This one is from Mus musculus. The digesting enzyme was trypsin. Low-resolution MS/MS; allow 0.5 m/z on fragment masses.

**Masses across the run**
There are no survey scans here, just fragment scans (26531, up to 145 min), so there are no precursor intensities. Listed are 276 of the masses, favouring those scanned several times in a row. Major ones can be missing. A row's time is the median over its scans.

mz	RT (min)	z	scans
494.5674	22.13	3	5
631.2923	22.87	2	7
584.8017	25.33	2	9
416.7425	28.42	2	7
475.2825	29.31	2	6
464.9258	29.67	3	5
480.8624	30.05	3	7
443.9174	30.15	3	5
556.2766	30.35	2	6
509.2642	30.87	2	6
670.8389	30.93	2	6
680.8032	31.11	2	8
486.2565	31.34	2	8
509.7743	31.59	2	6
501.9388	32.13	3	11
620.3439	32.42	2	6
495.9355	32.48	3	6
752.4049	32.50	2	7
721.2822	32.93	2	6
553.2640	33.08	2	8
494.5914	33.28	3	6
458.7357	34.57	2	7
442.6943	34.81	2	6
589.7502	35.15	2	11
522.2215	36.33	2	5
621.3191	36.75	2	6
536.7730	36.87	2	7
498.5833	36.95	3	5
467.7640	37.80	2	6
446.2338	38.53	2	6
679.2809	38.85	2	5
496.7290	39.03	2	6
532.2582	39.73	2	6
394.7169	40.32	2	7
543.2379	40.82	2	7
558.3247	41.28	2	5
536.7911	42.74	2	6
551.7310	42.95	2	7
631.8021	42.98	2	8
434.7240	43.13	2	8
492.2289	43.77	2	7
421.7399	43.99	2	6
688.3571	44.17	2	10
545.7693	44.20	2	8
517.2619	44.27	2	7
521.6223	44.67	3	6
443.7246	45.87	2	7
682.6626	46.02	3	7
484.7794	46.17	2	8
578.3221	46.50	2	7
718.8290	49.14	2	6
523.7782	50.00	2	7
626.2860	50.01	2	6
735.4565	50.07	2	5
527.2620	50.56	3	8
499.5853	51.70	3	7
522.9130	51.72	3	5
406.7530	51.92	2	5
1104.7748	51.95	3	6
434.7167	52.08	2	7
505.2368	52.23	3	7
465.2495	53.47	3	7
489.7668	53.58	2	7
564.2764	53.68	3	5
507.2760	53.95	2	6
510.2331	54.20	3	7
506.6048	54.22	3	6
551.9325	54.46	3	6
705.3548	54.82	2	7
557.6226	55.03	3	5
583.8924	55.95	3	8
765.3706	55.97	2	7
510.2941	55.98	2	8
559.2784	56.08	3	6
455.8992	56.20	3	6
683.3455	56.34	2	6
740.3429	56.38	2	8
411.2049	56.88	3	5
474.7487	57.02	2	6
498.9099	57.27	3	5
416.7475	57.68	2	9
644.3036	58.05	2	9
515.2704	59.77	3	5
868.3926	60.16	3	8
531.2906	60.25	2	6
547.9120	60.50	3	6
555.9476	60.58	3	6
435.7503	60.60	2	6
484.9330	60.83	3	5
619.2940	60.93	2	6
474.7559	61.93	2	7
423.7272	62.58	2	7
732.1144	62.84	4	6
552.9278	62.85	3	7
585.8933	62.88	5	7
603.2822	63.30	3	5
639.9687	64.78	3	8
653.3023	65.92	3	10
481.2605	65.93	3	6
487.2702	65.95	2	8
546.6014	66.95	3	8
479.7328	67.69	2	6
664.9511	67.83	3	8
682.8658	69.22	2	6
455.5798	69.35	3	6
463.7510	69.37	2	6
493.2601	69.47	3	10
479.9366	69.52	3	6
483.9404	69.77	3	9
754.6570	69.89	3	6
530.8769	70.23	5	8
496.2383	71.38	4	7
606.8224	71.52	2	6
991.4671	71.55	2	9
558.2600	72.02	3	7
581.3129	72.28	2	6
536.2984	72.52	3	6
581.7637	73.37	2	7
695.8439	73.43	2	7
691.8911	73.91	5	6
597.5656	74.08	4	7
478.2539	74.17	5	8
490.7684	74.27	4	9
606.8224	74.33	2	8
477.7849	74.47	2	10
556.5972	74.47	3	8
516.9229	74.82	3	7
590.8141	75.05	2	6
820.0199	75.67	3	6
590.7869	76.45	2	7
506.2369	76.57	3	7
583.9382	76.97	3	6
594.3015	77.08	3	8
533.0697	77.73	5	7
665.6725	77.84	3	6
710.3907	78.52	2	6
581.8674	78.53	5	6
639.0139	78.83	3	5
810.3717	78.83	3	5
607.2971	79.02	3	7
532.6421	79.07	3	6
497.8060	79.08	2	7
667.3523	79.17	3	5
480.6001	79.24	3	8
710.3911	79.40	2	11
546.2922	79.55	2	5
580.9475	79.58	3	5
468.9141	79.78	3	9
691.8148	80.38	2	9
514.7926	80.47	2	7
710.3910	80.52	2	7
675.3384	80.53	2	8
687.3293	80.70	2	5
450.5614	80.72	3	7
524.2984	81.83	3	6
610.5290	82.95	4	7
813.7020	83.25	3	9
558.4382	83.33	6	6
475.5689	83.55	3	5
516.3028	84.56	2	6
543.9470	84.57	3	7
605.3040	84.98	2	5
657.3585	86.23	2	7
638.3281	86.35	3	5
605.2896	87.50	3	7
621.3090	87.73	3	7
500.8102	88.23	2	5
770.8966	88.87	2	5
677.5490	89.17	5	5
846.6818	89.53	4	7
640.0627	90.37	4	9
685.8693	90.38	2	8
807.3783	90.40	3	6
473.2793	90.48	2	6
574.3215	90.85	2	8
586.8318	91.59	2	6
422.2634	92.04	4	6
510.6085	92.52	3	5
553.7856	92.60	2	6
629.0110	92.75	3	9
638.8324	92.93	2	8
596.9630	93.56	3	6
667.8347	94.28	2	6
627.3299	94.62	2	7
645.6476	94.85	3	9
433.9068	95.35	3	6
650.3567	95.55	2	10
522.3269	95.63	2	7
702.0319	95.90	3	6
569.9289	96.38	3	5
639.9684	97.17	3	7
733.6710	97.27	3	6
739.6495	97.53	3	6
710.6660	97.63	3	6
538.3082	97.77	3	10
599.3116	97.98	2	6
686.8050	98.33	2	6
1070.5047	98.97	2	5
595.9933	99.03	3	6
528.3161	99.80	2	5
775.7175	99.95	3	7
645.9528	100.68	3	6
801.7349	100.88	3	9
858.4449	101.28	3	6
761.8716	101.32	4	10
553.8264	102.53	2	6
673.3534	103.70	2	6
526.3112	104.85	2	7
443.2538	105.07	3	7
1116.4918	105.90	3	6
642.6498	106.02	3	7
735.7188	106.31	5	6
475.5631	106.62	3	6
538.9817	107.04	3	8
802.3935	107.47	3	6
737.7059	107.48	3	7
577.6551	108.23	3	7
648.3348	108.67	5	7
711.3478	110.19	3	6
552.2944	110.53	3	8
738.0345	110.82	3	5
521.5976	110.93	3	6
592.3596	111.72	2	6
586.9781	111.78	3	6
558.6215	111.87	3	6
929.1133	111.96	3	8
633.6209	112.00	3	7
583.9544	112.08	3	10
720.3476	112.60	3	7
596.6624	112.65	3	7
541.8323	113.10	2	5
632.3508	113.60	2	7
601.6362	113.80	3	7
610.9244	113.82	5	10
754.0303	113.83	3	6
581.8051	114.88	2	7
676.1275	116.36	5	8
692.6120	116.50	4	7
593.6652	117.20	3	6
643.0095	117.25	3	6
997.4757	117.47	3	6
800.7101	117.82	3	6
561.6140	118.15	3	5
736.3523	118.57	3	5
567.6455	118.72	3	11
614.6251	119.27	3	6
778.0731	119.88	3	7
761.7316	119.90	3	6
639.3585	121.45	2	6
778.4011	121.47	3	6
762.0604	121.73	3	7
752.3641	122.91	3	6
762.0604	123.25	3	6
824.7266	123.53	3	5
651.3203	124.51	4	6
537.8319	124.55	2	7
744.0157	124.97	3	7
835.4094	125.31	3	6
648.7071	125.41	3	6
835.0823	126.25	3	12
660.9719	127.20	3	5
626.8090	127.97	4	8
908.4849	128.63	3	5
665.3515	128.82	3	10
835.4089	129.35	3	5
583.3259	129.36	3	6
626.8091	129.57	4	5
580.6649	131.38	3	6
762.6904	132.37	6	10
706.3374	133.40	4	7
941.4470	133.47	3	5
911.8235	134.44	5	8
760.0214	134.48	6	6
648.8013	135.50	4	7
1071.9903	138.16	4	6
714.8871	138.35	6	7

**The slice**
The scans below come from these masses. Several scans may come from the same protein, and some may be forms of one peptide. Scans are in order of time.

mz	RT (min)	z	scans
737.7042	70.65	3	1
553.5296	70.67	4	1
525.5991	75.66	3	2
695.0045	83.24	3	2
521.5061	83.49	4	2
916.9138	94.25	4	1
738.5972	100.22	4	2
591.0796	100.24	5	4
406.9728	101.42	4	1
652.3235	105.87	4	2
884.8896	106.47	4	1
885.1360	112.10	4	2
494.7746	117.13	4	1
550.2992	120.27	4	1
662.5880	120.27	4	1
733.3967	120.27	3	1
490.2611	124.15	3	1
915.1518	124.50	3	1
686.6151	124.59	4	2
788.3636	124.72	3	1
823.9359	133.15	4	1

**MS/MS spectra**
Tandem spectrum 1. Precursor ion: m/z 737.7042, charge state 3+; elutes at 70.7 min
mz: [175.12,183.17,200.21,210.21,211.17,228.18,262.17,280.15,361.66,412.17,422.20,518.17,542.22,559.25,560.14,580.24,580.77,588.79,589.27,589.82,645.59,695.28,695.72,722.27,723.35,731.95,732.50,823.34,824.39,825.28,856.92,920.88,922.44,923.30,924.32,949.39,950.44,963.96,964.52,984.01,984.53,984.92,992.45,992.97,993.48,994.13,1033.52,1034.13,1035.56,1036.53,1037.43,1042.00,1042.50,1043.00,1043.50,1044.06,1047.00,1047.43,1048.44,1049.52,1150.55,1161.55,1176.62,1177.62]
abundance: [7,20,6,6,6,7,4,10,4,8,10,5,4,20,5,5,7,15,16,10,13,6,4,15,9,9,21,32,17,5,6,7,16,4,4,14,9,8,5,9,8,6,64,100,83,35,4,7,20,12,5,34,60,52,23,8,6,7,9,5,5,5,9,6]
Likeliest peptide: KVGSQYRLEDIVTYHC[+57.0215]SR
Confidence: very high
Protein: Complement factor B (Cfb, P04186)
Peak annotations: 175.12 -> y1 | 262.17 -> y2 | 422.20 -> y3 | 559.25 -> y4 | 280.15 -> y4^2 | 722.27 -> y5 | 361.66 -> y5^2 | 823.34 -> y6 | 412.17 -> y6^2 | 922.44 -> y7 | 1035.56 -> y8 | 518.17 -> y8^2 | 1150.55 -> y9 | 963.96 -> y15^2 | 992.45 -> y16^2 | 1042.50 -> y17^2 | 228.18 -> b2 | 1176.62 -> b10 | 589.27 -> b10^2 | 645.59 -> b11^2 | 542.22 -> y4-17 | 210.21 -> b2-18 | 211.17 -> b2-17 | 200.21 -> a2 | 731.95 -> p-18^3 | 560.14 -> y4 iso1 | 723.35 -> y5 iso1 | 824.39 -> y6 iso1 | 923.30 -> y7 iso1 | 1036.53 -> y8 iso1 | 1177.62 -> b10 iso1

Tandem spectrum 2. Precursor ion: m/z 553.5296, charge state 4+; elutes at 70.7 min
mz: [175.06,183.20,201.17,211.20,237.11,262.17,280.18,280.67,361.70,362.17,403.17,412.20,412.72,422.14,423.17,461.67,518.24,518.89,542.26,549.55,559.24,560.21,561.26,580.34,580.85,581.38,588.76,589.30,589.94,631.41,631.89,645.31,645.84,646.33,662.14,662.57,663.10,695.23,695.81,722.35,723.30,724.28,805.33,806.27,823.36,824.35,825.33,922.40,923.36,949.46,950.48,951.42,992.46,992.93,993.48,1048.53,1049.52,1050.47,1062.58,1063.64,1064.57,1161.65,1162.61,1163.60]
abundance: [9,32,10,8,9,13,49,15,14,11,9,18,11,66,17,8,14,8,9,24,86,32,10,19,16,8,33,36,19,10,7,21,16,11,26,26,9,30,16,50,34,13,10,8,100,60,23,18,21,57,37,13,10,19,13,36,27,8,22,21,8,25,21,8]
Same neutral mass as scan 1, at another charge and at about the same time. The peaks in common include scan 1's y4^2, y5, y5^2, y6, y6^2, y7, y8^2 and y16^2.
Likeliest peptide: KVGSQYRLEDIVTYHC[+57.0215]SR
Confidence: very high
Protein: Complement factor B (Cfb, P04186)
Peak annotations: 175.06 -> y1 | 262.17 -> y2 | 422.14 -> y3 | 559.24 -> y4 | 280.18 -> y4^2 | 722.35 -> y5 | 361.70 -> y5^2 | 823.36 -> y6 | 412.20 -> y6^2 | 922.40 -> y7 | 461.67 -> y7^2 | 518.24 -> y8^2 | 992.93 -> y16^2 | 662.14 -> y16^3 | 589.30 -> b10^2 | 645.84 -> b11^2 | 542.26 -> y4-17 | 805.33 -> y6-18 | 211.20 -> b2-17 | 695.23 -> b12^2 or y17^3 | 423.17 -> y3 iso1 | 560.21 -> y4 iso1 | 824.35 -> y6 iso1

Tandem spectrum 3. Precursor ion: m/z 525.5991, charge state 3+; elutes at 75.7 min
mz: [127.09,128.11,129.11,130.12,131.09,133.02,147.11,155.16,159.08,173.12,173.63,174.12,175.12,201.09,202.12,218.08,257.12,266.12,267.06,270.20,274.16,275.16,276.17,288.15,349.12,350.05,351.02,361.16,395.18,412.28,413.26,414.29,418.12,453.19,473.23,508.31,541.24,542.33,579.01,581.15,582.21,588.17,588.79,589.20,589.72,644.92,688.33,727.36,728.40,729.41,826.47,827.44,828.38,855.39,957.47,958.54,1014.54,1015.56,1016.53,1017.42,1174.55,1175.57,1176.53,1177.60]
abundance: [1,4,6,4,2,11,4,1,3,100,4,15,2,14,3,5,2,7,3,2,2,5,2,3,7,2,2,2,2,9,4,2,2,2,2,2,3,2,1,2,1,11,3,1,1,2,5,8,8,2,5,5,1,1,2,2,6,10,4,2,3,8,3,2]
Likeliest peptide: SLSLC[+57.0215]GMVWEHKK
Confidence: very high
Protein: Complement factor B (Cfb, P04186)
Peak annotations: 147.11 -> y1 | 275.16 -> y2 | 412.28 -> y3 | 541.24 -> y4 | 727.36 -> y5 | 826.47 -> y6 | 957.47 -> y7 | 1014.54 -> y8 | 1174.55 -> y9 | 588.17 -> y9^2 | 688.33 -> y11^2 | 201.09 -> b2 | 288.15 -> b3 | 129.11 -> y1-18 | 173.12 -> a2 | 159.08 -> Imm-W

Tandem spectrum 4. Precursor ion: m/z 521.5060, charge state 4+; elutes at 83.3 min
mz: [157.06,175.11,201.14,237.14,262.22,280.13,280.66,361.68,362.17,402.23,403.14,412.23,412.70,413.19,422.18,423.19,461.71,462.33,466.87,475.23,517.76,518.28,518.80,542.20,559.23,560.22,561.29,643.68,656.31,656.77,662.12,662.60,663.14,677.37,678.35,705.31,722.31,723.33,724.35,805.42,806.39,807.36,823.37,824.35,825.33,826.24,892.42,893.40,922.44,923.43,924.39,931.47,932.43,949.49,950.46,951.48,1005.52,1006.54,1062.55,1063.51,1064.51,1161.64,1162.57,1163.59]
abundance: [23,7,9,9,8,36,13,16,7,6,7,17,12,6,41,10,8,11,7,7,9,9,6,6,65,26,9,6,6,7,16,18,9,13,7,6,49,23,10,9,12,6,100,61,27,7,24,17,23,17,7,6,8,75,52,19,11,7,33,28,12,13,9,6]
Relative to scan 2, the neutral mass is about 128.09 Da lighter. Recurring here: scan 2's y4^2, y5, y5^2, y6, y6^2, y7, y7^2 and y16^3.
Likeliest peptide: VGSQYRLEDIVTYHC[+57.0215]SR
Confidence: very high
Protein: Complement factor B (Cfb, P04186)
Peak annotations: 175.11 -> y1 | 262.22 -> y2 | 422.18 -> y3 | 559.23 -> y4 | 280.13 -> y4^2 | 722.31 -> y5 | 361.68 -> y5^2 | 823.37 -> y6 | 412.23 -> y6^2 | 922.44 -> y7 | 461.71 -> y7^2 | 662.12 -> y16^3 | 157.06 -> b2 | 1161.64 -> b10 | 542.20 -> y4-17 | 705.31 -> y5-17 | 805.42 -> y6-18 | 806.39 -> y6-17 | 518.28 -> y8^2 or b5-17 | 423.19 -> y3 iso1 | 560.22 -> y4 iso1 | 723.33 -> y5 iso1 | 807.36 -> y6-17 iso1 | 824.35 -> y6 iso1 | 1162.57 -> b10 iso1

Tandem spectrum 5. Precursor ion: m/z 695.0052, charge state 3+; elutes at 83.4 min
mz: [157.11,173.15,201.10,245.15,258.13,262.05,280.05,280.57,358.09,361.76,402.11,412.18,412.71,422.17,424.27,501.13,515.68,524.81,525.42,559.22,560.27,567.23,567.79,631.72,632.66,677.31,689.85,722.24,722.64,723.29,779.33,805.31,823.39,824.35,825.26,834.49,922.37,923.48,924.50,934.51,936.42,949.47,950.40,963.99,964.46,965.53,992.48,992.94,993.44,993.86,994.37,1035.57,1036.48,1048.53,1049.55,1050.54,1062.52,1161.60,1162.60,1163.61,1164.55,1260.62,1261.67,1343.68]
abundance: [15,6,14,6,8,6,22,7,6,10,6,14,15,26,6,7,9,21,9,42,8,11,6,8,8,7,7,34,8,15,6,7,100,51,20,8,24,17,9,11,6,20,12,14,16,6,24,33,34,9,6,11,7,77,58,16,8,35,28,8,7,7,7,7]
Same neutral mass as scan 4, at another charge and at about the same time. The peaks in common include scan 4's y3, y4, y4^2, y5, y5^2, y6, y6^2 and y7.
Likeliest peptide: VGSQYRLEDIVTYHC[+57.0215]SR
Confidence: very high
Protein: Complement factor B (Cfb, P04186)
Peak annotations: 262.05 -> y2 | 422.17 -> y3 | 559.22 -> y4 | 280.05 -> y4^2 | 722.24 -> y5 | 361.76 -> y5^2 | 823.39 -> y6 | 412.18 -> y6^2 | 922.37 -> y7 | 1035.57 -> y8 | 964.46 -> y15^2 | 992.94 -> y16^2 | 157.11 -> b2 | 1048.53 -> b9 | 524.81 -> b9^2 | 1161.60 -> b10 | 1260.62 -> b11 | 245.15 -> y2-17 | 805.31 -> y6-18 | 515.68 -> b9-18^2 | 1343.68 -> b12-18 | 567.23 -> y9-17^2 or y9-18^2 | 560.27 -> y4 iso1 | 824.35 -> y6 iso1 | 923.48 -> y7 iso1 | 1036.48 -> y8 iso1 | 1049.55 -> b9 iso1 | 1162.60 -> b10 iso1 | 1261.67 -> b11 iso1

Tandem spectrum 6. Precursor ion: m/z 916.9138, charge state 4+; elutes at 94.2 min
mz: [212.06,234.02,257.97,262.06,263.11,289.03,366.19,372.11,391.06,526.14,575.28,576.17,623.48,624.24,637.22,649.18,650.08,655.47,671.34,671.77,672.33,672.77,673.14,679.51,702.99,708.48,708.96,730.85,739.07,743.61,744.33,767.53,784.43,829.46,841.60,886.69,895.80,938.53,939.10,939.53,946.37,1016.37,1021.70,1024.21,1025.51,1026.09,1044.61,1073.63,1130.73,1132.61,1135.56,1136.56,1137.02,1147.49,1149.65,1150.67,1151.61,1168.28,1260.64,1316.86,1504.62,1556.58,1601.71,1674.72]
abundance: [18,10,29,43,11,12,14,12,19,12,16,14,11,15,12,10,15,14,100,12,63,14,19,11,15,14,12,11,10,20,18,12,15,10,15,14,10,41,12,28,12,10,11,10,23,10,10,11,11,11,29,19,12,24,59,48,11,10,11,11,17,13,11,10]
Likeliest peptide: TC[+57.0215]QENGRWDGQTAIC[+57.0215]DDGAGYC[+57.0215]PNPGIPIGTRK
Confidence: high
Protein: Complement factor B (Cfb, P04186)
Peak annotations: 671.34 -> y6 | 784.43 -> y7 | 841.60 -> y8 | 938.53 -> y9 | 1149.65 -> y11 | 575.28 -> y11^2 | 655.47 -> y12^2 | 829.46 -> y16^2 | 262.06 -> b2 | 1147.49 -> b9 | 1504.62 -> b13 | 1132.61 -> y11-17 | 372.11 -> b3-18 | 234.02 -> a2 | 1150.67 -> y11 iso1

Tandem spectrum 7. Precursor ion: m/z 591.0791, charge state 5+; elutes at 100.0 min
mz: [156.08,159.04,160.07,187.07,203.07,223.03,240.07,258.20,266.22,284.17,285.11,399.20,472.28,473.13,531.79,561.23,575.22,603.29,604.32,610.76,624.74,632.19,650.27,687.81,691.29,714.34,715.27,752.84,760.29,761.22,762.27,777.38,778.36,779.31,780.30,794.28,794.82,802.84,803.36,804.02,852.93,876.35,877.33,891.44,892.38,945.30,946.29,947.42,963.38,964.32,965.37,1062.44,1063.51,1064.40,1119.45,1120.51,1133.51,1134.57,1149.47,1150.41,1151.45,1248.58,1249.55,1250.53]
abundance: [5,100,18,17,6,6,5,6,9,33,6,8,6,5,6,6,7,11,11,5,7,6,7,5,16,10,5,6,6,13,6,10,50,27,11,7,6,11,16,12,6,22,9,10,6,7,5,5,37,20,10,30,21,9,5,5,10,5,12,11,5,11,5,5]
Likeliest peptide: VSDERSSDADWVTEKLNQISYEDHK
Confidence: very high
Protein: Complement factor B (Cfb, P04186)
Peak annotations: 284.17 -> y2 | 399.20 -> y3 | 691.29 -> y5 | 778.36 -> y6 | 891.44 -> y7 | 1133.51 -> y9 | 752.84 -> y12^2 | 803.36 -> y13^2 | 187.07 -> b2 | 876.35 -> b8 | 947.42 -> b9 | 1062.44 -> b10 | 531.79 -> b10^2 | 1248.58 -> b11 | 266.22 -> y2-18 | 761.22 -> b7 or y6-17 | 159.04 -> Imm-W | 779.31 -> y6 iso1 | 877.33 -> b8 iso1 | 892.38 -> y7 iso1 | 1063.51 -> b10 iso1 | 1134.57 -> y9 iso1 | 1249.55 -> b11 iso1

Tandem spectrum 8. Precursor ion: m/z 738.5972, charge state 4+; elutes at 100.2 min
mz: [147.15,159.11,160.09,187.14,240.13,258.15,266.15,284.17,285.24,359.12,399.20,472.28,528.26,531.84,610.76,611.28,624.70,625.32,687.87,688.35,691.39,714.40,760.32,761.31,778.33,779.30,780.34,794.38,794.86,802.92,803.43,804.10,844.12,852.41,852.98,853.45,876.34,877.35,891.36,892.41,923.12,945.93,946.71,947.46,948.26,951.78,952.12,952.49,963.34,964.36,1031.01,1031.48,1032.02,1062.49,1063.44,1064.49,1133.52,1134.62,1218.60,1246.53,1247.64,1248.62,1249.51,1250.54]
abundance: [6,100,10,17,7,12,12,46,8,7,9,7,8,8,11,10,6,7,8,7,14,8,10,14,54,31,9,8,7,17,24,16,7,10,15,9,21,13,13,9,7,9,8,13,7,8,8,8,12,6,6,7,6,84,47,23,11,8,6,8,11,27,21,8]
The same neutral mass as scan 7, in a different charge state and at about the same time. The peaks in common include scan 7's b11, y2, y3, y5, y6, y7, y9 and y13^2.
Likeliest peptide: VSDERSSDADWVTEKLNQISYEDHK
Confidence: very high
Protein: Complement factor B (Cfb, P04186)
Peak annotations: 147.15 -> y1 | 284.17 -> y2 | 399.20 -> y3 | 528.26 -> y4 | 691.39 -> y5 | 778.33 -> y6 | 891.36 -> y7 | 1133.52 -> y9 | 1246.53 -> y10 | 802.92 -> y13^2 | 852.41 -> y14^2 | 951.78 -> y24^3 | 187.14 -> b2 | 761.31 -> b7 | 876.34 -> b8 | 947.46 -> b9 | 1062.49 -> b10 | 531.84 -> b10^2 | 1248.62 -> b11 | 1031.48 -> b18^2 | 266.15 -> y2-18 | 760.32 -> y6-18 or y19^3 | 159.11 -> Imm-W | 779.30 -> y6 iso1 | 877.35 -> b8 iso1 | 892.41 -> y7 iso1 | 948.26 -> b9 iso1 | 1063.44 -> b10 iso1 | 1134.62 -> y9 iso1 | 1249.51 -> b11 iso1

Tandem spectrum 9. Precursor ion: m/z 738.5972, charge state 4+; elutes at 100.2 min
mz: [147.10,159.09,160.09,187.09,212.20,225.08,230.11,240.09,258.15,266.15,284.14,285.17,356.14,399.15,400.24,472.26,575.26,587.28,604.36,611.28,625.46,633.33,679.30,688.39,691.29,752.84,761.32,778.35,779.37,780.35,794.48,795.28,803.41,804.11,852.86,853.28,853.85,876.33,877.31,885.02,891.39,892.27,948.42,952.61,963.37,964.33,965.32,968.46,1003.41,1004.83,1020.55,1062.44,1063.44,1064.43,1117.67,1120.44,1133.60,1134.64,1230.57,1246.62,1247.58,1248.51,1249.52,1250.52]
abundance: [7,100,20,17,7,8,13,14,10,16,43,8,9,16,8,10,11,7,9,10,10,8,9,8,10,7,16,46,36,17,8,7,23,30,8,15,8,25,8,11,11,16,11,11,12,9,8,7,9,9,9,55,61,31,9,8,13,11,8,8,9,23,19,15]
Same precursor as scan 8 and at about the same time. Recurring here: that scan's y1, y2, y3, y5, y6, y7, y9 and y10.
Likeliest peptide: VSDERSSDADWVTEKLNQISYEDHK
Confidence: very high
Protein: Complement factor B (Cfb, P04186)
Peak annotations: 147.10 -> y1 | 284.14 -> y2 | 399.15 -> y3 | 691.29 -> y5 | 778.35 -> y6 | 891.39 -> y7 | 1133.60 -> y9 | 1246.62 -> y10 | 752.84 -> y12^2 | 1003.41 -> y16^2 | 187.09 -> b2 | 587.28 -> b5 | 761.32 -> b7 | 876.33 -> b8 | 1062.44 -> b10 | 1248.51 -> b11 | 853.28 -> b15^2 | 266.15 -> y2-18 | 1230.57 -> b11-18 | 159.09 -> Imm-W | 877.31 -> b8 iso1 | 1134.64 -> y9 iso1 | 1249.52 -> b11 iso1

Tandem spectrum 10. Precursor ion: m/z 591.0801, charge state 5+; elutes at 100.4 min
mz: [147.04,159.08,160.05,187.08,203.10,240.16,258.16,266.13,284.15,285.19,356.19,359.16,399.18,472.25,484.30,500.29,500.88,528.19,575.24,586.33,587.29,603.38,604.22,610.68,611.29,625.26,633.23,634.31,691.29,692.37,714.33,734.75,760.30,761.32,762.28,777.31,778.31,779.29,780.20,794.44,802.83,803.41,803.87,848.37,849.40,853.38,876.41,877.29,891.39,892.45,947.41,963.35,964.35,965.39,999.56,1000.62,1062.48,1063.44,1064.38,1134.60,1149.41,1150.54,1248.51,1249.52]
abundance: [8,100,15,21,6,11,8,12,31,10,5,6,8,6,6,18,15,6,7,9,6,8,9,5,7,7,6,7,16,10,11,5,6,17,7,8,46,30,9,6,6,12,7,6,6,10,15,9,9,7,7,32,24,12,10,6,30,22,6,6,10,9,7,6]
The same neutral mass as scan 8, in a different charge state and at about the same time. Shared peaks include that scan's b11, y1, y2, y3, y4, y5, y6 and y7.
Likeliest peptide: VSDERSSDADWVTEKLNQISYEDHK
Confidence: very high
Protein: Complement factor B (Cfb, P04186)
Peak annotations: 147.04 -> y1 | 284.15 -> y2 | 399.18 -> y3 | 528.19 -> y4 | 691.29 -> y5 | 778.31 -> y6 | 891.39 -> y7 | 187.08 -> b2 | 761.32 -> b7 | 876.41 -> b8 | 947.41 -> b9 | 1062.48 -> b10 | 1248.51 -> b11 | 853.38 -> b15^2 | 266.13 -> y2-18 | 848.37 -> a8 | 159.08 -> Imm-W | 762.28 -> b7 iso1 | 779.29 -> y6 iso1 | 877.29 -> b8 iso1 | 1063.44 -> b10 iso1 | 1249.52 -> b11 iso1

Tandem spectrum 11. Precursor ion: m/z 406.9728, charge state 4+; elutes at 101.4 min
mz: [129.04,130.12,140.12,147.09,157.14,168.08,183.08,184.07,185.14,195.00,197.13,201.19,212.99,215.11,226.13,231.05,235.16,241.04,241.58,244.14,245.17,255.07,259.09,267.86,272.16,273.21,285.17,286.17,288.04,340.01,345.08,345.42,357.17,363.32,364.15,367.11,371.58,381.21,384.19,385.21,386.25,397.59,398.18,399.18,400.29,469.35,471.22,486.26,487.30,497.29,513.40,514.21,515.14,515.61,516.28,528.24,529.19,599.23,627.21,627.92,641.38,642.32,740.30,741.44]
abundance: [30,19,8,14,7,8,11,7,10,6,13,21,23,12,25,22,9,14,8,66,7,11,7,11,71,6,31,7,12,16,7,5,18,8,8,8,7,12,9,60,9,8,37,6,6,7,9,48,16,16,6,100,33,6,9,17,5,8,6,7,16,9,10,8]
Likeliest peptide: RDLEIEEVLFHPK
Confidence: very high
Protein: Complement factor B (Cfb, P04186)
Peak annotations: 147.09 -> y1 | 244.14 -> y2 | 381.21 -> y3 | 528.24 -> y4 | 641.38 -> y5 | 272.16 -> b2 | 385.21 -> b3 | 514.21 -> b4 | 627.21 -> b5 | 226.13 -> y2-18 | 255.07 -> b2-17 | 357.17 -> a3 | 486.26 -> a4 | 129.04 -> y1-18 or a1 | 740.30 -> y6 or b12^2 | 386.25 -> b3 iso1 | 515.14 -> b4 iso1 | 529.19 -> y4 iso1

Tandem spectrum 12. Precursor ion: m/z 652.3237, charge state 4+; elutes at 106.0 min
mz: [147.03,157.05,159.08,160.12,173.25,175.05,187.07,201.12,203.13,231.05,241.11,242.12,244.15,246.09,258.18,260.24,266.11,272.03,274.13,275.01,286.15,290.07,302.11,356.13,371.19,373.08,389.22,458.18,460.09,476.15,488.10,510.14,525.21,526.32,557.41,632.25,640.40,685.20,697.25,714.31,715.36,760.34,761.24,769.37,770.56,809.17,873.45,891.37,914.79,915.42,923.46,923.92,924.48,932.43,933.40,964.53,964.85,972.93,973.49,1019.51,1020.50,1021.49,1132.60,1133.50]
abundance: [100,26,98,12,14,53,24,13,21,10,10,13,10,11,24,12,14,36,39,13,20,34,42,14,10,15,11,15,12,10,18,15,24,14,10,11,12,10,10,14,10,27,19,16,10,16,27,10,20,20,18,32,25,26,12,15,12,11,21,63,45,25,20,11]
Likeliest peptide: SSDADWVTEKLNQISYEDHKLK
Confidence: very high
Protein: Complement factor B (Cfb, P04186)
Peak annotations: 260.24 -> y2 | 525.21 -> y4 | 640.40 -> y5 | 769.37 -> y6 | 932.43 -> y7 | 1019.51 -> y8 | 1132.60 -> y9 | 873.45 -> y14^2 | 923.92 -> y15^2 | 972.93 -> y16^2 | 175.05 -> b2 | 290.07 -> b3 | 476.15 -> b5 | 242.12 -> y2-18 | 371.19 -> y3-17 | 915.42 -> y7-17 | 157.05 -> b2-18 | 272.03 -> b3-18 | 147.03 -> y1 or a2 | 159.08 -> Imm-W | 933.40 -> y7 iso1 | 1020.50 -> y8 iso1 | 1133.50 -> y9 iso1

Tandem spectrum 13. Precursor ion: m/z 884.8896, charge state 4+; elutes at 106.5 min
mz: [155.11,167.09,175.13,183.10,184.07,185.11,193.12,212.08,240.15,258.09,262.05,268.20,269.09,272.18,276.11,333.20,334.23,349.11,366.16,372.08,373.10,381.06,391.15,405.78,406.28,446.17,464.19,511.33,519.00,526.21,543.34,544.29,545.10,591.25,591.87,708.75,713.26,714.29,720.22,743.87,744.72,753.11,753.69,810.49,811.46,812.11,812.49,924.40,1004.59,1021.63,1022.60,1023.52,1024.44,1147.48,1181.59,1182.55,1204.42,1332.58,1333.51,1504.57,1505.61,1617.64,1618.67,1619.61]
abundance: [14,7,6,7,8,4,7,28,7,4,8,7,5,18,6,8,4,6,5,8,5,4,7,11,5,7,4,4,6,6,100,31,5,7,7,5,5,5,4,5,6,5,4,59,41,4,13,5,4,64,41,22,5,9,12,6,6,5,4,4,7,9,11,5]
Against scan 6, this peptide measures about 128.10 Da lighter. The peaks in common include that scan's b2, b9 and b13. Shifted by that mass, divided by the ion's charge: that scan's y6 to 543.34 (y5 here), y9 to 810.49 (y8 here), y11 to 1021.63 (y10 here), y11^2 to 511.33 (y10^2 here).
Likeliest peptide: TC[+57.0215]QENGRWDGQTAIC[+57.0215]DDGAGYC[+57.0215]PNPGIPIGTR
Confidence: very high
Protein: Complement factor B (Cfb, P04186)
Peak annotations: 175.13 -> y1 | 276.11 -> y2 | 333.20 -> y3 | 167.09 -> y3^2 | 446.17 -> y4 | 543.34 -> y5 | 272.18 -> y5^2 | 810.49 -> y8 | 405.78 -> y8^2 | 924.40 -> y9 | 1021.63 -> y10 | 511.33 -> y10^2 | 1181.59 -> y11 | 262.05 -> b2 | 1147.48 -> b9 | 1204.42 -> b10 | 1332.58 -> b11 | 1504.57 -> b13 | 1617.64 -> b14 | 258.09 -> y2-18 | 526.21 -> y5-17 | 372.08 -> b3-18 | 544.29 -> y5 iso1 | 1022.60 -> y10 iso1 | 1182.55 -> y11 iso1 | 1333.51 -> b11 iso1

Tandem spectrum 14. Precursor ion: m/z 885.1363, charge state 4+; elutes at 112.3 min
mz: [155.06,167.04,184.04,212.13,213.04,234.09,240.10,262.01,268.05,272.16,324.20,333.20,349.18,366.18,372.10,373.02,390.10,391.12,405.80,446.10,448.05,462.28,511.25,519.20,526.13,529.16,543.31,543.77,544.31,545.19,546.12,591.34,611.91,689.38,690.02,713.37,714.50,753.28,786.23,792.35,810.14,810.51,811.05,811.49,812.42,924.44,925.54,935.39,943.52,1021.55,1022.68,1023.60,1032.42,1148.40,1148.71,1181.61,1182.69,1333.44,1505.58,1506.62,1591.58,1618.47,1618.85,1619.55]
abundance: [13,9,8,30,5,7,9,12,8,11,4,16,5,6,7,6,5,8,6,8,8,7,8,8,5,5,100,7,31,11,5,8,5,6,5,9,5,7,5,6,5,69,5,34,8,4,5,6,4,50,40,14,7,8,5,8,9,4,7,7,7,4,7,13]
Compared with scan 13, the neutral mass is about 0.99 Da heavier. Recurring here: that scan's y5, y5^2, y8, y8^2, y9, y10, y10^2 and y11.
Likeliest peptide: TC[+57.0215]QEN[+0.9840]GRWDGQTAIC[+57.0215]DDGAGYC[+57.0215]PNPGIPIGTR
Confidence: moderate
Protein: Complement factor B (Cfb, P04186), if the peptide is right
Peak annotations: 333.20 -> y3 | 167.04 -> y3^2 | 543.31 -> y5 | 272.16 -> y5^2 | 713.37 -> y7 | 810.51 -> y8 | 405.80 -> y8^2 | 924.44 -> y9 | 1021.55 -> y10 | 511.25 -> y10^2 | 1181.61 -> y11 | 591.34 -> y11^2 | 262.01 -> b2 | 390.10 -> b3 | 519.20 -> b4 | 1148.40 -> b9 | 1333.44 -> b11 | 1505.58 -> b13 | 753.28 -> b13^2 | 372.10 -> b3-18 | 234.09 -> a2 | 714.50 -> y7 iso1 | 1022.68 -> y10 iso1 | 1506.62 -> b13 iso1

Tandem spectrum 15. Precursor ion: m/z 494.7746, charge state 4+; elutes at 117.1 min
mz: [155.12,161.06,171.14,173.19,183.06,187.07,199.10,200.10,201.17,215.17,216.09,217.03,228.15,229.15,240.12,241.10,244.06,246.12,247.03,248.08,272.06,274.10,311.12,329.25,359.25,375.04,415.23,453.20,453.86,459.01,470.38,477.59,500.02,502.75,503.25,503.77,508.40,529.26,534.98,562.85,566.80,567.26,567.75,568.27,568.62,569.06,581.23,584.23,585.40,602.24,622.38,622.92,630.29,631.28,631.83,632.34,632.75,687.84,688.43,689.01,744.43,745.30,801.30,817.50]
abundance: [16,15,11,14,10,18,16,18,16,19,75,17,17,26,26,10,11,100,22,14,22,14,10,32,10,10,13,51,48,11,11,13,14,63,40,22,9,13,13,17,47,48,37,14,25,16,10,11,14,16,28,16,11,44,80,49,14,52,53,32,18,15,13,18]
Likeliest peptide: C[+57.0215]LTNLIEKVASYGVRPR
Confidence: very high
Protein: Complement factor B (Cfb, P04186)
Peak annotations: 272.06 -> y2 | 453.20 -> y8^2 | 502.75 -> y9^2 | 567.26 -> y10^2 | 631.83 -> y11^2 | 687.84 -> y12^2 | 744.43 -> y13^2 | 274.10 -> b2 | 375.04 -> b3 | 602.24 -> b5 | 246.12 -> a2 | 584.23 -> y5 or b5-18

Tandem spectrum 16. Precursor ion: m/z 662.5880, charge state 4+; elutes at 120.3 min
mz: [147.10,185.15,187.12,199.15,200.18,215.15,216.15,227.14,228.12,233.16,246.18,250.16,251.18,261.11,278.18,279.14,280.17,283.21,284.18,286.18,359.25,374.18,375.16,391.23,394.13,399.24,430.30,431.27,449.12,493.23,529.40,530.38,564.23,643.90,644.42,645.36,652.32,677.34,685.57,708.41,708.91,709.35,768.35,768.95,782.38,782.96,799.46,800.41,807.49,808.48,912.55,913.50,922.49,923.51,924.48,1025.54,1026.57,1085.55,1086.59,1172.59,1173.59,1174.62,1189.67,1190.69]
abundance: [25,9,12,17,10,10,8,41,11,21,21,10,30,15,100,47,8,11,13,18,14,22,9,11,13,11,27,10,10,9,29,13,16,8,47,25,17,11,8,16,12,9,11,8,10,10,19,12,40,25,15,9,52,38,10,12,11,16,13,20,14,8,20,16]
Likeliest peptide: YNIN[+0.9840]GKKAEGIPEFYDYDVALVK
Confidence: moderate
Protein: Complement factor B (Cfb, P04186), if the peptide is right
Peak annotations: 147.10 -> y1 | 246.18 -> y2 | 359.25 -> y3 | 430.30 -> y4 | 529.40 -> y5 | 644.42 -> y6 | 807.49 -> y7 | 922.49 -> y8 | 1085.55 -> y9 | 278.18 -> b2 | 391.23 -> b3 | 1189.67 -> b11 | 643.90 -> b12^2 | 708.41 -> b13^2 | 782.38 -> b14^2 | 261.11 -> b2-17 | 374.18 -> b3-17 | 250.16 -> a2 | 431.27 -> y4 iso1 | 530.38 -> y5 iso1 | 645.36 -> y6 iso1 | 808.48 -> y7 iso1 | 923.51 -> y8 iso1 | 1086.59 -> y9 iso1 | 1190.69 -> b11 iso1

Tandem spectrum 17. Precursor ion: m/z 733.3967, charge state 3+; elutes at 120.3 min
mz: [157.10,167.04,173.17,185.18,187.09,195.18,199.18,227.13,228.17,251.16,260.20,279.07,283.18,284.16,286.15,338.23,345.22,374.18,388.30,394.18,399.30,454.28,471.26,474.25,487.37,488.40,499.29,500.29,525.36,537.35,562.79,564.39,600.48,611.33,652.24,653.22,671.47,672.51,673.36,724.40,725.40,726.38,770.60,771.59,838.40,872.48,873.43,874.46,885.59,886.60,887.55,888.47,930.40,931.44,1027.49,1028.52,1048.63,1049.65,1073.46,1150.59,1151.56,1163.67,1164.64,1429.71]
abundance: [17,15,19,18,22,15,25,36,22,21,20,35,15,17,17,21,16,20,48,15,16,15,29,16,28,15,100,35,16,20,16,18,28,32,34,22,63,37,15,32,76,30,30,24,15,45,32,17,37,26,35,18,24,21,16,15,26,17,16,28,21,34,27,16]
Likeliest peptide: KAEGIPEFYDYDVALVKLK
Confidence: very high
Protein: Complement factor B (Cfb, P04186)
Peak annotations: 260.20 -> y2 | 388.30 -> y3 | 487.37 -> y4 | 600.48 -> y5 | 671.47 -> y6 | 770.60 -> y7 | 885.59 -> y8 | 1048.63 -> y9 | 1163.67 -> y10 | 499.29 -> b5 | 725.40 -> b7 | 872.48 -> b8 | 1150.59 -> b10 | 471.26 -> a5 | 500.29 -> b5 iso1 | 726.38 -> b7 iso1 | 873.43 -> b8 iso1 | 886.60 -> y8 iso1 | 1049.65 -> y9 iso1 | 1151.56 -> b10 iso1 | 1164.64 -> y10 iso1

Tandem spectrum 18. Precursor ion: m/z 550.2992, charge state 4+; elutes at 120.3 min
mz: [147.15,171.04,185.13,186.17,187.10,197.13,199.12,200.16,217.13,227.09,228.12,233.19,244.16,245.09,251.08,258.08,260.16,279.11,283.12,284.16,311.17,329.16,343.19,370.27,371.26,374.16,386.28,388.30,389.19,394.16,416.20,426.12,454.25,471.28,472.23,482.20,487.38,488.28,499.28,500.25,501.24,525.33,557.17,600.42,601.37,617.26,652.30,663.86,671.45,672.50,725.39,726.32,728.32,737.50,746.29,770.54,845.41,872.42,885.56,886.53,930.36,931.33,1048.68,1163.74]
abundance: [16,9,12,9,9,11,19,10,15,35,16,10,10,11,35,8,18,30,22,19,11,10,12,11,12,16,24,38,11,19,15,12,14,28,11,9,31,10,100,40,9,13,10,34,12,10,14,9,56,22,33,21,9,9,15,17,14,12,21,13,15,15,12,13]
Same neutral mass as scan 17, at another charge and at about the same time. Shared peaks include that scan's y3, y4, y5, y6, y7, y8, y9 and y10.
Likeliest peptide: KAEGIPEFYDYDVALVKLK
Confidence: very high
Protein: Complement factor B (Cfb, P04186)
Peak annotations: 147.15 -> y1 | 260.16 -> y2 | 388.30 -> y3 | 487.38 -> y4 | 244.16 -> y4^2 | 600.42 -> y5 | 671.45 -> y6 | 770.54 -> y7 | 885.56 -> y8 | 1048.68 -> y9 | 1163.74 -> y10 | 663.86 -> y11^2 | 737.50 -> y12^2 | 329.16 -> b3 | 386.28 -> b4 | 499.28 -> b5 | 725.39 -> b7 | 872.42 -> b8 | 370.27 -> y3-18 | 371.26 -> y3-17 | 311.17 -> b3-18 | 471.28 -> a5 | 389.19 -> y3 iso1 | 488.28 -> y4 iso1 | 500.25 -> b5 iso1 | 601.37 -> y5 iso1 | 672.50 -> y6 iso1 | 886.53 -> y8 iso1

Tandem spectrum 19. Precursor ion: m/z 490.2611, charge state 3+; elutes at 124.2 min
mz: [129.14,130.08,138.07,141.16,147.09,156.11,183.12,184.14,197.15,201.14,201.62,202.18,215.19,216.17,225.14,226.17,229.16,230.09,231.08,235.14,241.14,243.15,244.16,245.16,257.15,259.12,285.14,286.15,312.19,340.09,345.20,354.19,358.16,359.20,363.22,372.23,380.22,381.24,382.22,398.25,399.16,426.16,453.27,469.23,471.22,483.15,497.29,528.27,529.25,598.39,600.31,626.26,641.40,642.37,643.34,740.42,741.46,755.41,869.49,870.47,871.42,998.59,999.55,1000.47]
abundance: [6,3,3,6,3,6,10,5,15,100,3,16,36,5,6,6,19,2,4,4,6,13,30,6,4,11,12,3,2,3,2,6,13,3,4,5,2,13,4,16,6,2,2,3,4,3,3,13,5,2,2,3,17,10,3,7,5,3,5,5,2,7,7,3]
Compared with scan 11, this peptide measures about 156.10 Da lighter. Shared peaks include scan 11's y1, y2, y3, y4 and y5. Shifted by that mass: scan 11's b3 to 229.16 (b2 here), b4 to 358.16 (b3 here).
Likeliest peptide: DLEIEEVLFHPK
Confidence: very high
Protein: Complement factor B (Cfb, P04186)
Peak annotations: 147.09 -> y1 | 244.16 -> y2 | 381.24 -> y3 | 528.27 -> y4 | 641.40 -> y5 | 740.42 -> y6 | 869.49 -> y7 | 998.59 -> y8 | 229.16 -> b2 | 358.16 -> b3 | 600.31 -> b5 | 129.14 -> y1-18 | 226.17 -> y2-18 | 363.22 -> y3-18 | 453.27 -> b4-18 | 201.14 -> a2 | 359.20 -> b3 iso1 | 382.22 -> y3 iso1 | 529.25 -> y4 iso1

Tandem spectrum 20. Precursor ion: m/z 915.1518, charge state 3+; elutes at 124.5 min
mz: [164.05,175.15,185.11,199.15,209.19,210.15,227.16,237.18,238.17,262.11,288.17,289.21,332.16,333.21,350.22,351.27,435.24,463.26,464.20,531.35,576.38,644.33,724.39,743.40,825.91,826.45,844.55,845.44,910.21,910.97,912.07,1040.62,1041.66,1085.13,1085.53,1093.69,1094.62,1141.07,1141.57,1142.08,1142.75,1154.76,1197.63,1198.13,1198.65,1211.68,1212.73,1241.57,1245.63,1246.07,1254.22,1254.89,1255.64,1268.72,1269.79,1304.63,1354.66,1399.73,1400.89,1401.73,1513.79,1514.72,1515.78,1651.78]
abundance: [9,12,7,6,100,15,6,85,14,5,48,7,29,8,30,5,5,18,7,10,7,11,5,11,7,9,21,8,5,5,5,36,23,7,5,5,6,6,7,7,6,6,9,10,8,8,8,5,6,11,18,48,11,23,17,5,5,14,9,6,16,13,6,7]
Likeliest peptide: HVIIIMTDGLHNMGGNPVTVIQDIR
Confidence: very high
Protein: Complement factor B (Cfb, P04186)
Peak annotations: 175.15 -> y1 | 288.17 -> y2 | 531.35 -> y4 | 644.33 -> y5 | 743.40 -> y6 | 844.55 -> y7 | 1040.62 -> y9 | 1154.76 -> y10 | 1211.68 -> y11 | 1268.72 -> y12 | 1399.73 -> y13 | 1513.79 -> y14 | 825.91 -> y15^2 | 910.97 -> y17^2 | 1141.57 -> y21^2 | 1197.63 -> y22^2 | 1254.22 -> y23^2 | 237.18 -> b2 | 350.22 -> b3 | 463.26 -> b4 | 576.38 -> b5 | 1093.69 -> b10 | 332.16 -> b3-18 | 1212.73 -> b11-18 | 209.19 -> a2 | 351.27 -> b3 iso1 | 464.20 -> b4 iso1 | 845.44 -> y7 iso1 | 1041.66 -> y9 iso1 | 1269.79 -> y12 iso1 | 1400.89 -> y13 iso1 | 1514.72 -> y14 iso1

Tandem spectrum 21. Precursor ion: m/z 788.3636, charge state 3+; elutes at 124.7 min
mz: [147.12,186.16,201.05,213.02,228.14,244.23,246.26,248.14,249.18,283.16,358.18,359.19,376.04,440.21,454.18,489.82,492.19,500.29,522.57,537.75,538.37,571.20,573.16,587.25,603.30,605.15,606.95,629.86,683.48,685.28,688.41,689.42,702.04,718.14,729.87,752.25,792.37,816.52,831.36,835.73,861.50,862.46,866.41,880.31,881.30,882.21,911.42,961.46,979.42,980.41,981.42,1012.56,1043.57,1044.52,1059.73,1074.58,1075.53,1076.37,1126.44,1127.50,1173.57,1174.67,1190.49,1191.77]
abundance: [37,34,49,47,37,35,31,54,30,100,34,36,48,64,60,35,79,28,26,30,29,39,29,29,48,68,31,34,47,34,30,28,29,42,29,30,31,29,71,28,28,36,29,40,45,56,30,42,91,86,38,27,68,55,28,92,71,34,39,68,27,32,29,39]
Likeliest peptide: VKDMEDLENVFYQM[+15.9949]IDETK
Confidence: very high
Protein: Complement factor B (Cfb, P04186)
Peak annotations: 147.12 -> y1 | 248.14 -> y2 | 492.19 -> y4 | 605.15 -> y5 | 752.25 -> y6 | 880.31 -> y7 | 1043.57 -> y8 | 522.57 -> y8^2 | 1190.49 -> y9 | 881.30 -> y14^2 | 228.14 -> b2 | 603.30 -> b5 | 718.14 -> b6 | 831.36 -> b7 | 1074.58 -> b9 | 537.75 -> b9^2 | 1173.57 -> b10 | 1044.52 -> y8 iso1 | 1075.53 -> b9 iso1

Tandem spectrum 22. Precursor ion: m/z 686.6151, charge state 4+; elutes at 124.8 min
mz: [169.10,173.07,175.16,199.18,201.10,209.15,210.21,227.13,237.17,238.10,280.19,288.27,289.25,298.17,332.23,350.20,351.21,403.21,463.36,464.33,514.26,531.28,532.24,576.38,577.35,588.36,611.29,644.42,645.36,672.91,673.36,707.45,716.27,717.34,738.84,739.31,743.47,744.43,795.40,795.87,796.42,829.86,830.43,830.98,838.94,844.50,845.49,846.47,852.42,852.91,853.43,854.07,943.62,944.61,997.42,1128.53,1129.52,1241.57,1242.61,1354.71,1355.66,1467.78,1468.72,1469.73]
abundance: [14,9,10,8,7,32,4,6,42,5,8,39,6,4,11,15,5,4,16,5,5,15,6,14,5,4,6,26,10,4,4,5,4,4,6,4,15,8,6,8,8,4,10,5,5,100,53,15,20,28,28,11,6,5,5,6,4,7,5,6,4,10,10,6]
Same neutral mass as scan 20, at another charge and at about the same time. Shared peaks include scan 20's b4, b5, y1, y2, y4, y5, y6 and y7.
Likeliest peptide: HVIIIMTDGLHNMGGNPVTVIQDIR
Confidence: very high
Protein: Complement factor B (Cfb, P04186)
Peak annotations: 175.16 -> y1 | 288.27 -> y2 | 403.21 -> y3 | 531.28 -> y4 | 644.42 -> y5 | 743.47 -> y6 | 844.50 -> y7 | 943.62 -> y8 | 237.17 -> b2 | 350.20 -> b3 | 463.36 -> b4 | 576.38 -> b5 | 707.45 -> b6 | 672.91 -> b12^2 | 795.40 -> b15^2 | 852.91 -> b16^2 | 514.26 -> y4-17 | 332.23 -> b3-18 | 209.15 -> a2 | 351.21 -> b3 iso1 | 464.33 -> b4 iso1 | 532.24 -> y4 iso1 | 577.35 -> b5 iso1 | 645.36 -> y5 iso1 | 744.43 -> y6 iso1 | 845.49 -> y7 iso1 | 944.61 -> y8 iso1

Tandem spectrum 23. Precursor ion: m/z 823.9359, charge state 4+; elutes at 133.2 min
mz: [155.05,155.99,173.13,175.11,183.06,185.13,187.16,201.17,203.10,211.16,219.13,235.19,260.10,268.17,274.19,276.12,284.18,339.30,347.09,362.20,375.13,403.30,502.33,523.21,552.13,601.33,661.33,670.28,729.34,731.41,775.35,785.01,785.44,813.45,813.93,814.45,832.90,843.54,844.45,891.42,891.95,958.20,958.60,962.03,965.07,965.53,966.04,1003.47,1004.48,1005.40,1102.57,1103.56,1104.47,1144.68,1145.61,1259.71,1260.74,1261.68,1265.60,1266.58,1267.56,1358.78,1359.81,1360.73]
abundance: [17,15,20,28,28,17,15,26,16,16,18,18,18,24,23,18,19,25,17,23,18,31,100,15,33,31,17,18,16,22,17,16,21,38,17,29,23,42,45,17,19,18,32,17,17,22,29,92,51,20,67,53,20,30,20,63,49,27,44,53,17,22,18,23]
Likeliest peptide: NPREDYLDVYVFGVGPLVDSVNINALASKK
Confidence: very high
Protein: Complement factor B (Cfb, P04186)
Peak annotations: 362.20 -> y3 | 731.41 -> y7 | 844.45 -> y8 | 958.60 -> y9 | 1144.68 -> y11 | 1259.71 -> y12 | 1358.78 -> y13 | 813.45 -> y16^2 | 891.95 -> y18^2 | 965.53 -> y19^2 | 775.35 -> b6 | 1003.47 -> b8 | 502.33 -> b8^2 | 1102.57 -> b9 | 552.13 -> b9^2 | 1265.60 -> b10 | 785.01 -> y15^2 or b13^2 | 1004.48 -> b8 iso1 | 1103.56 -> b9 iso1 | 1260.74 -> y12 iso1 | 1359.81 -> y13 iso1

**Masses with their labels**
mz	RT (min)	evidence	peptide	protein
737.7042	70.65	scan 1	KVGSQYRLEDIVTYHC[+57.0215]SR	Cfb
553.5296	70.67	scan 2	KVGSQYRLEDIVTYHC[+57.0215]SR	Cfb
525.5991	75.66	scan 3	SLSLC[+57.0215]GMVWEHKK	Cfb
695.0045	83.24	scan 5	VGSQYRLEDIVTYHC[+57.0215]SR	Cfb
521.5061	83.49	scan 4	VGSQYRLEDIVTYHC[+57.0215]SR	Cfb
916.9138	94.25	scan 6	TC[+57.0215]QENGRWDGQTAIC[+57.0215]DDGAGYC[+57.0215]PNPGIPIGTRK	Cfb
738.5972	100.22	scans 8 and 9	VSDERSSDADWVTEKLNQISYEDHK	Cfb
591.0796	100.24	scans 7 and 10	VSDERSSDADWVTEKLNQISYEDHK	Cfb
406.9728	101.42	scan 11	RDLEIEEVLFHPK	Cfb
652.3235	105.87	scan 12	SSDADWVTEKLNQISYEDHKLK	Cfb
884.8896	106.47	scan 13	TC[+57.0215]QENGRWDGQTAIC[+57.0215]DDGAGYC[+57.0215]PNPGIPIGTR	Cfb
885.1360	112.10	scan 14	TC[+57.0215]QEN[+0.9840]GRWDGQTAIC[+57.0215]DDGAGYC[+57.0215]PNPGIPIGTR (uncertain)	Cfb, if the peptide is right
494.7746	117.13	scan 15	C[+57.0215]LTNLIEKVASYGVRPR	Cfb
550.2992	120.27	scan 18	KAEGIPEFYDYDVALVKLK	Cfb
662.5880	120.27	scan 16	YNIN[+0.9840]GKKAEGIPEFYDYDVALVK (uncertain)	Cfb, if the peptide is right
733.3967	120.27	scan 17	KAEGIPEFYDYDVALVKLK	Cfb
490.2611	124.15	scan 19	DLEIEEVLFHPK	Cfb
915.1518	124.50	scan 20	HVIIIMTDGLHNMGGNPVTVIQDIR	Cfb
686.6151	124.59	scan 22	HVIIIMTDGLHNMGGNPVTVIQDIR	Cfb
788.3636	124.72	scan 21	VKDMEDLENVFYQM[+15.9949]IDETK	Cfb
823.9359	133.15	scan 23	NPREDYLDVYVFGVGPLVDSVNINALASKK	Cfb

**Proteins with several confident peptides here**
- Scans 1, 2, 3, 4, 5, 6, 7, 8, 9, 10, 11, 12, 13, 15, 17, 18, 19, 20, 21, 22 and 23: 14 peptides of Complement factor B (Cfb, P04186). These scans cover residues 141-190, 289-305, 321-347, 379-403, 414-443, 452-483, 543-555 and 562-580 of its 761 residues. Scans 14 and 16 may belong here too.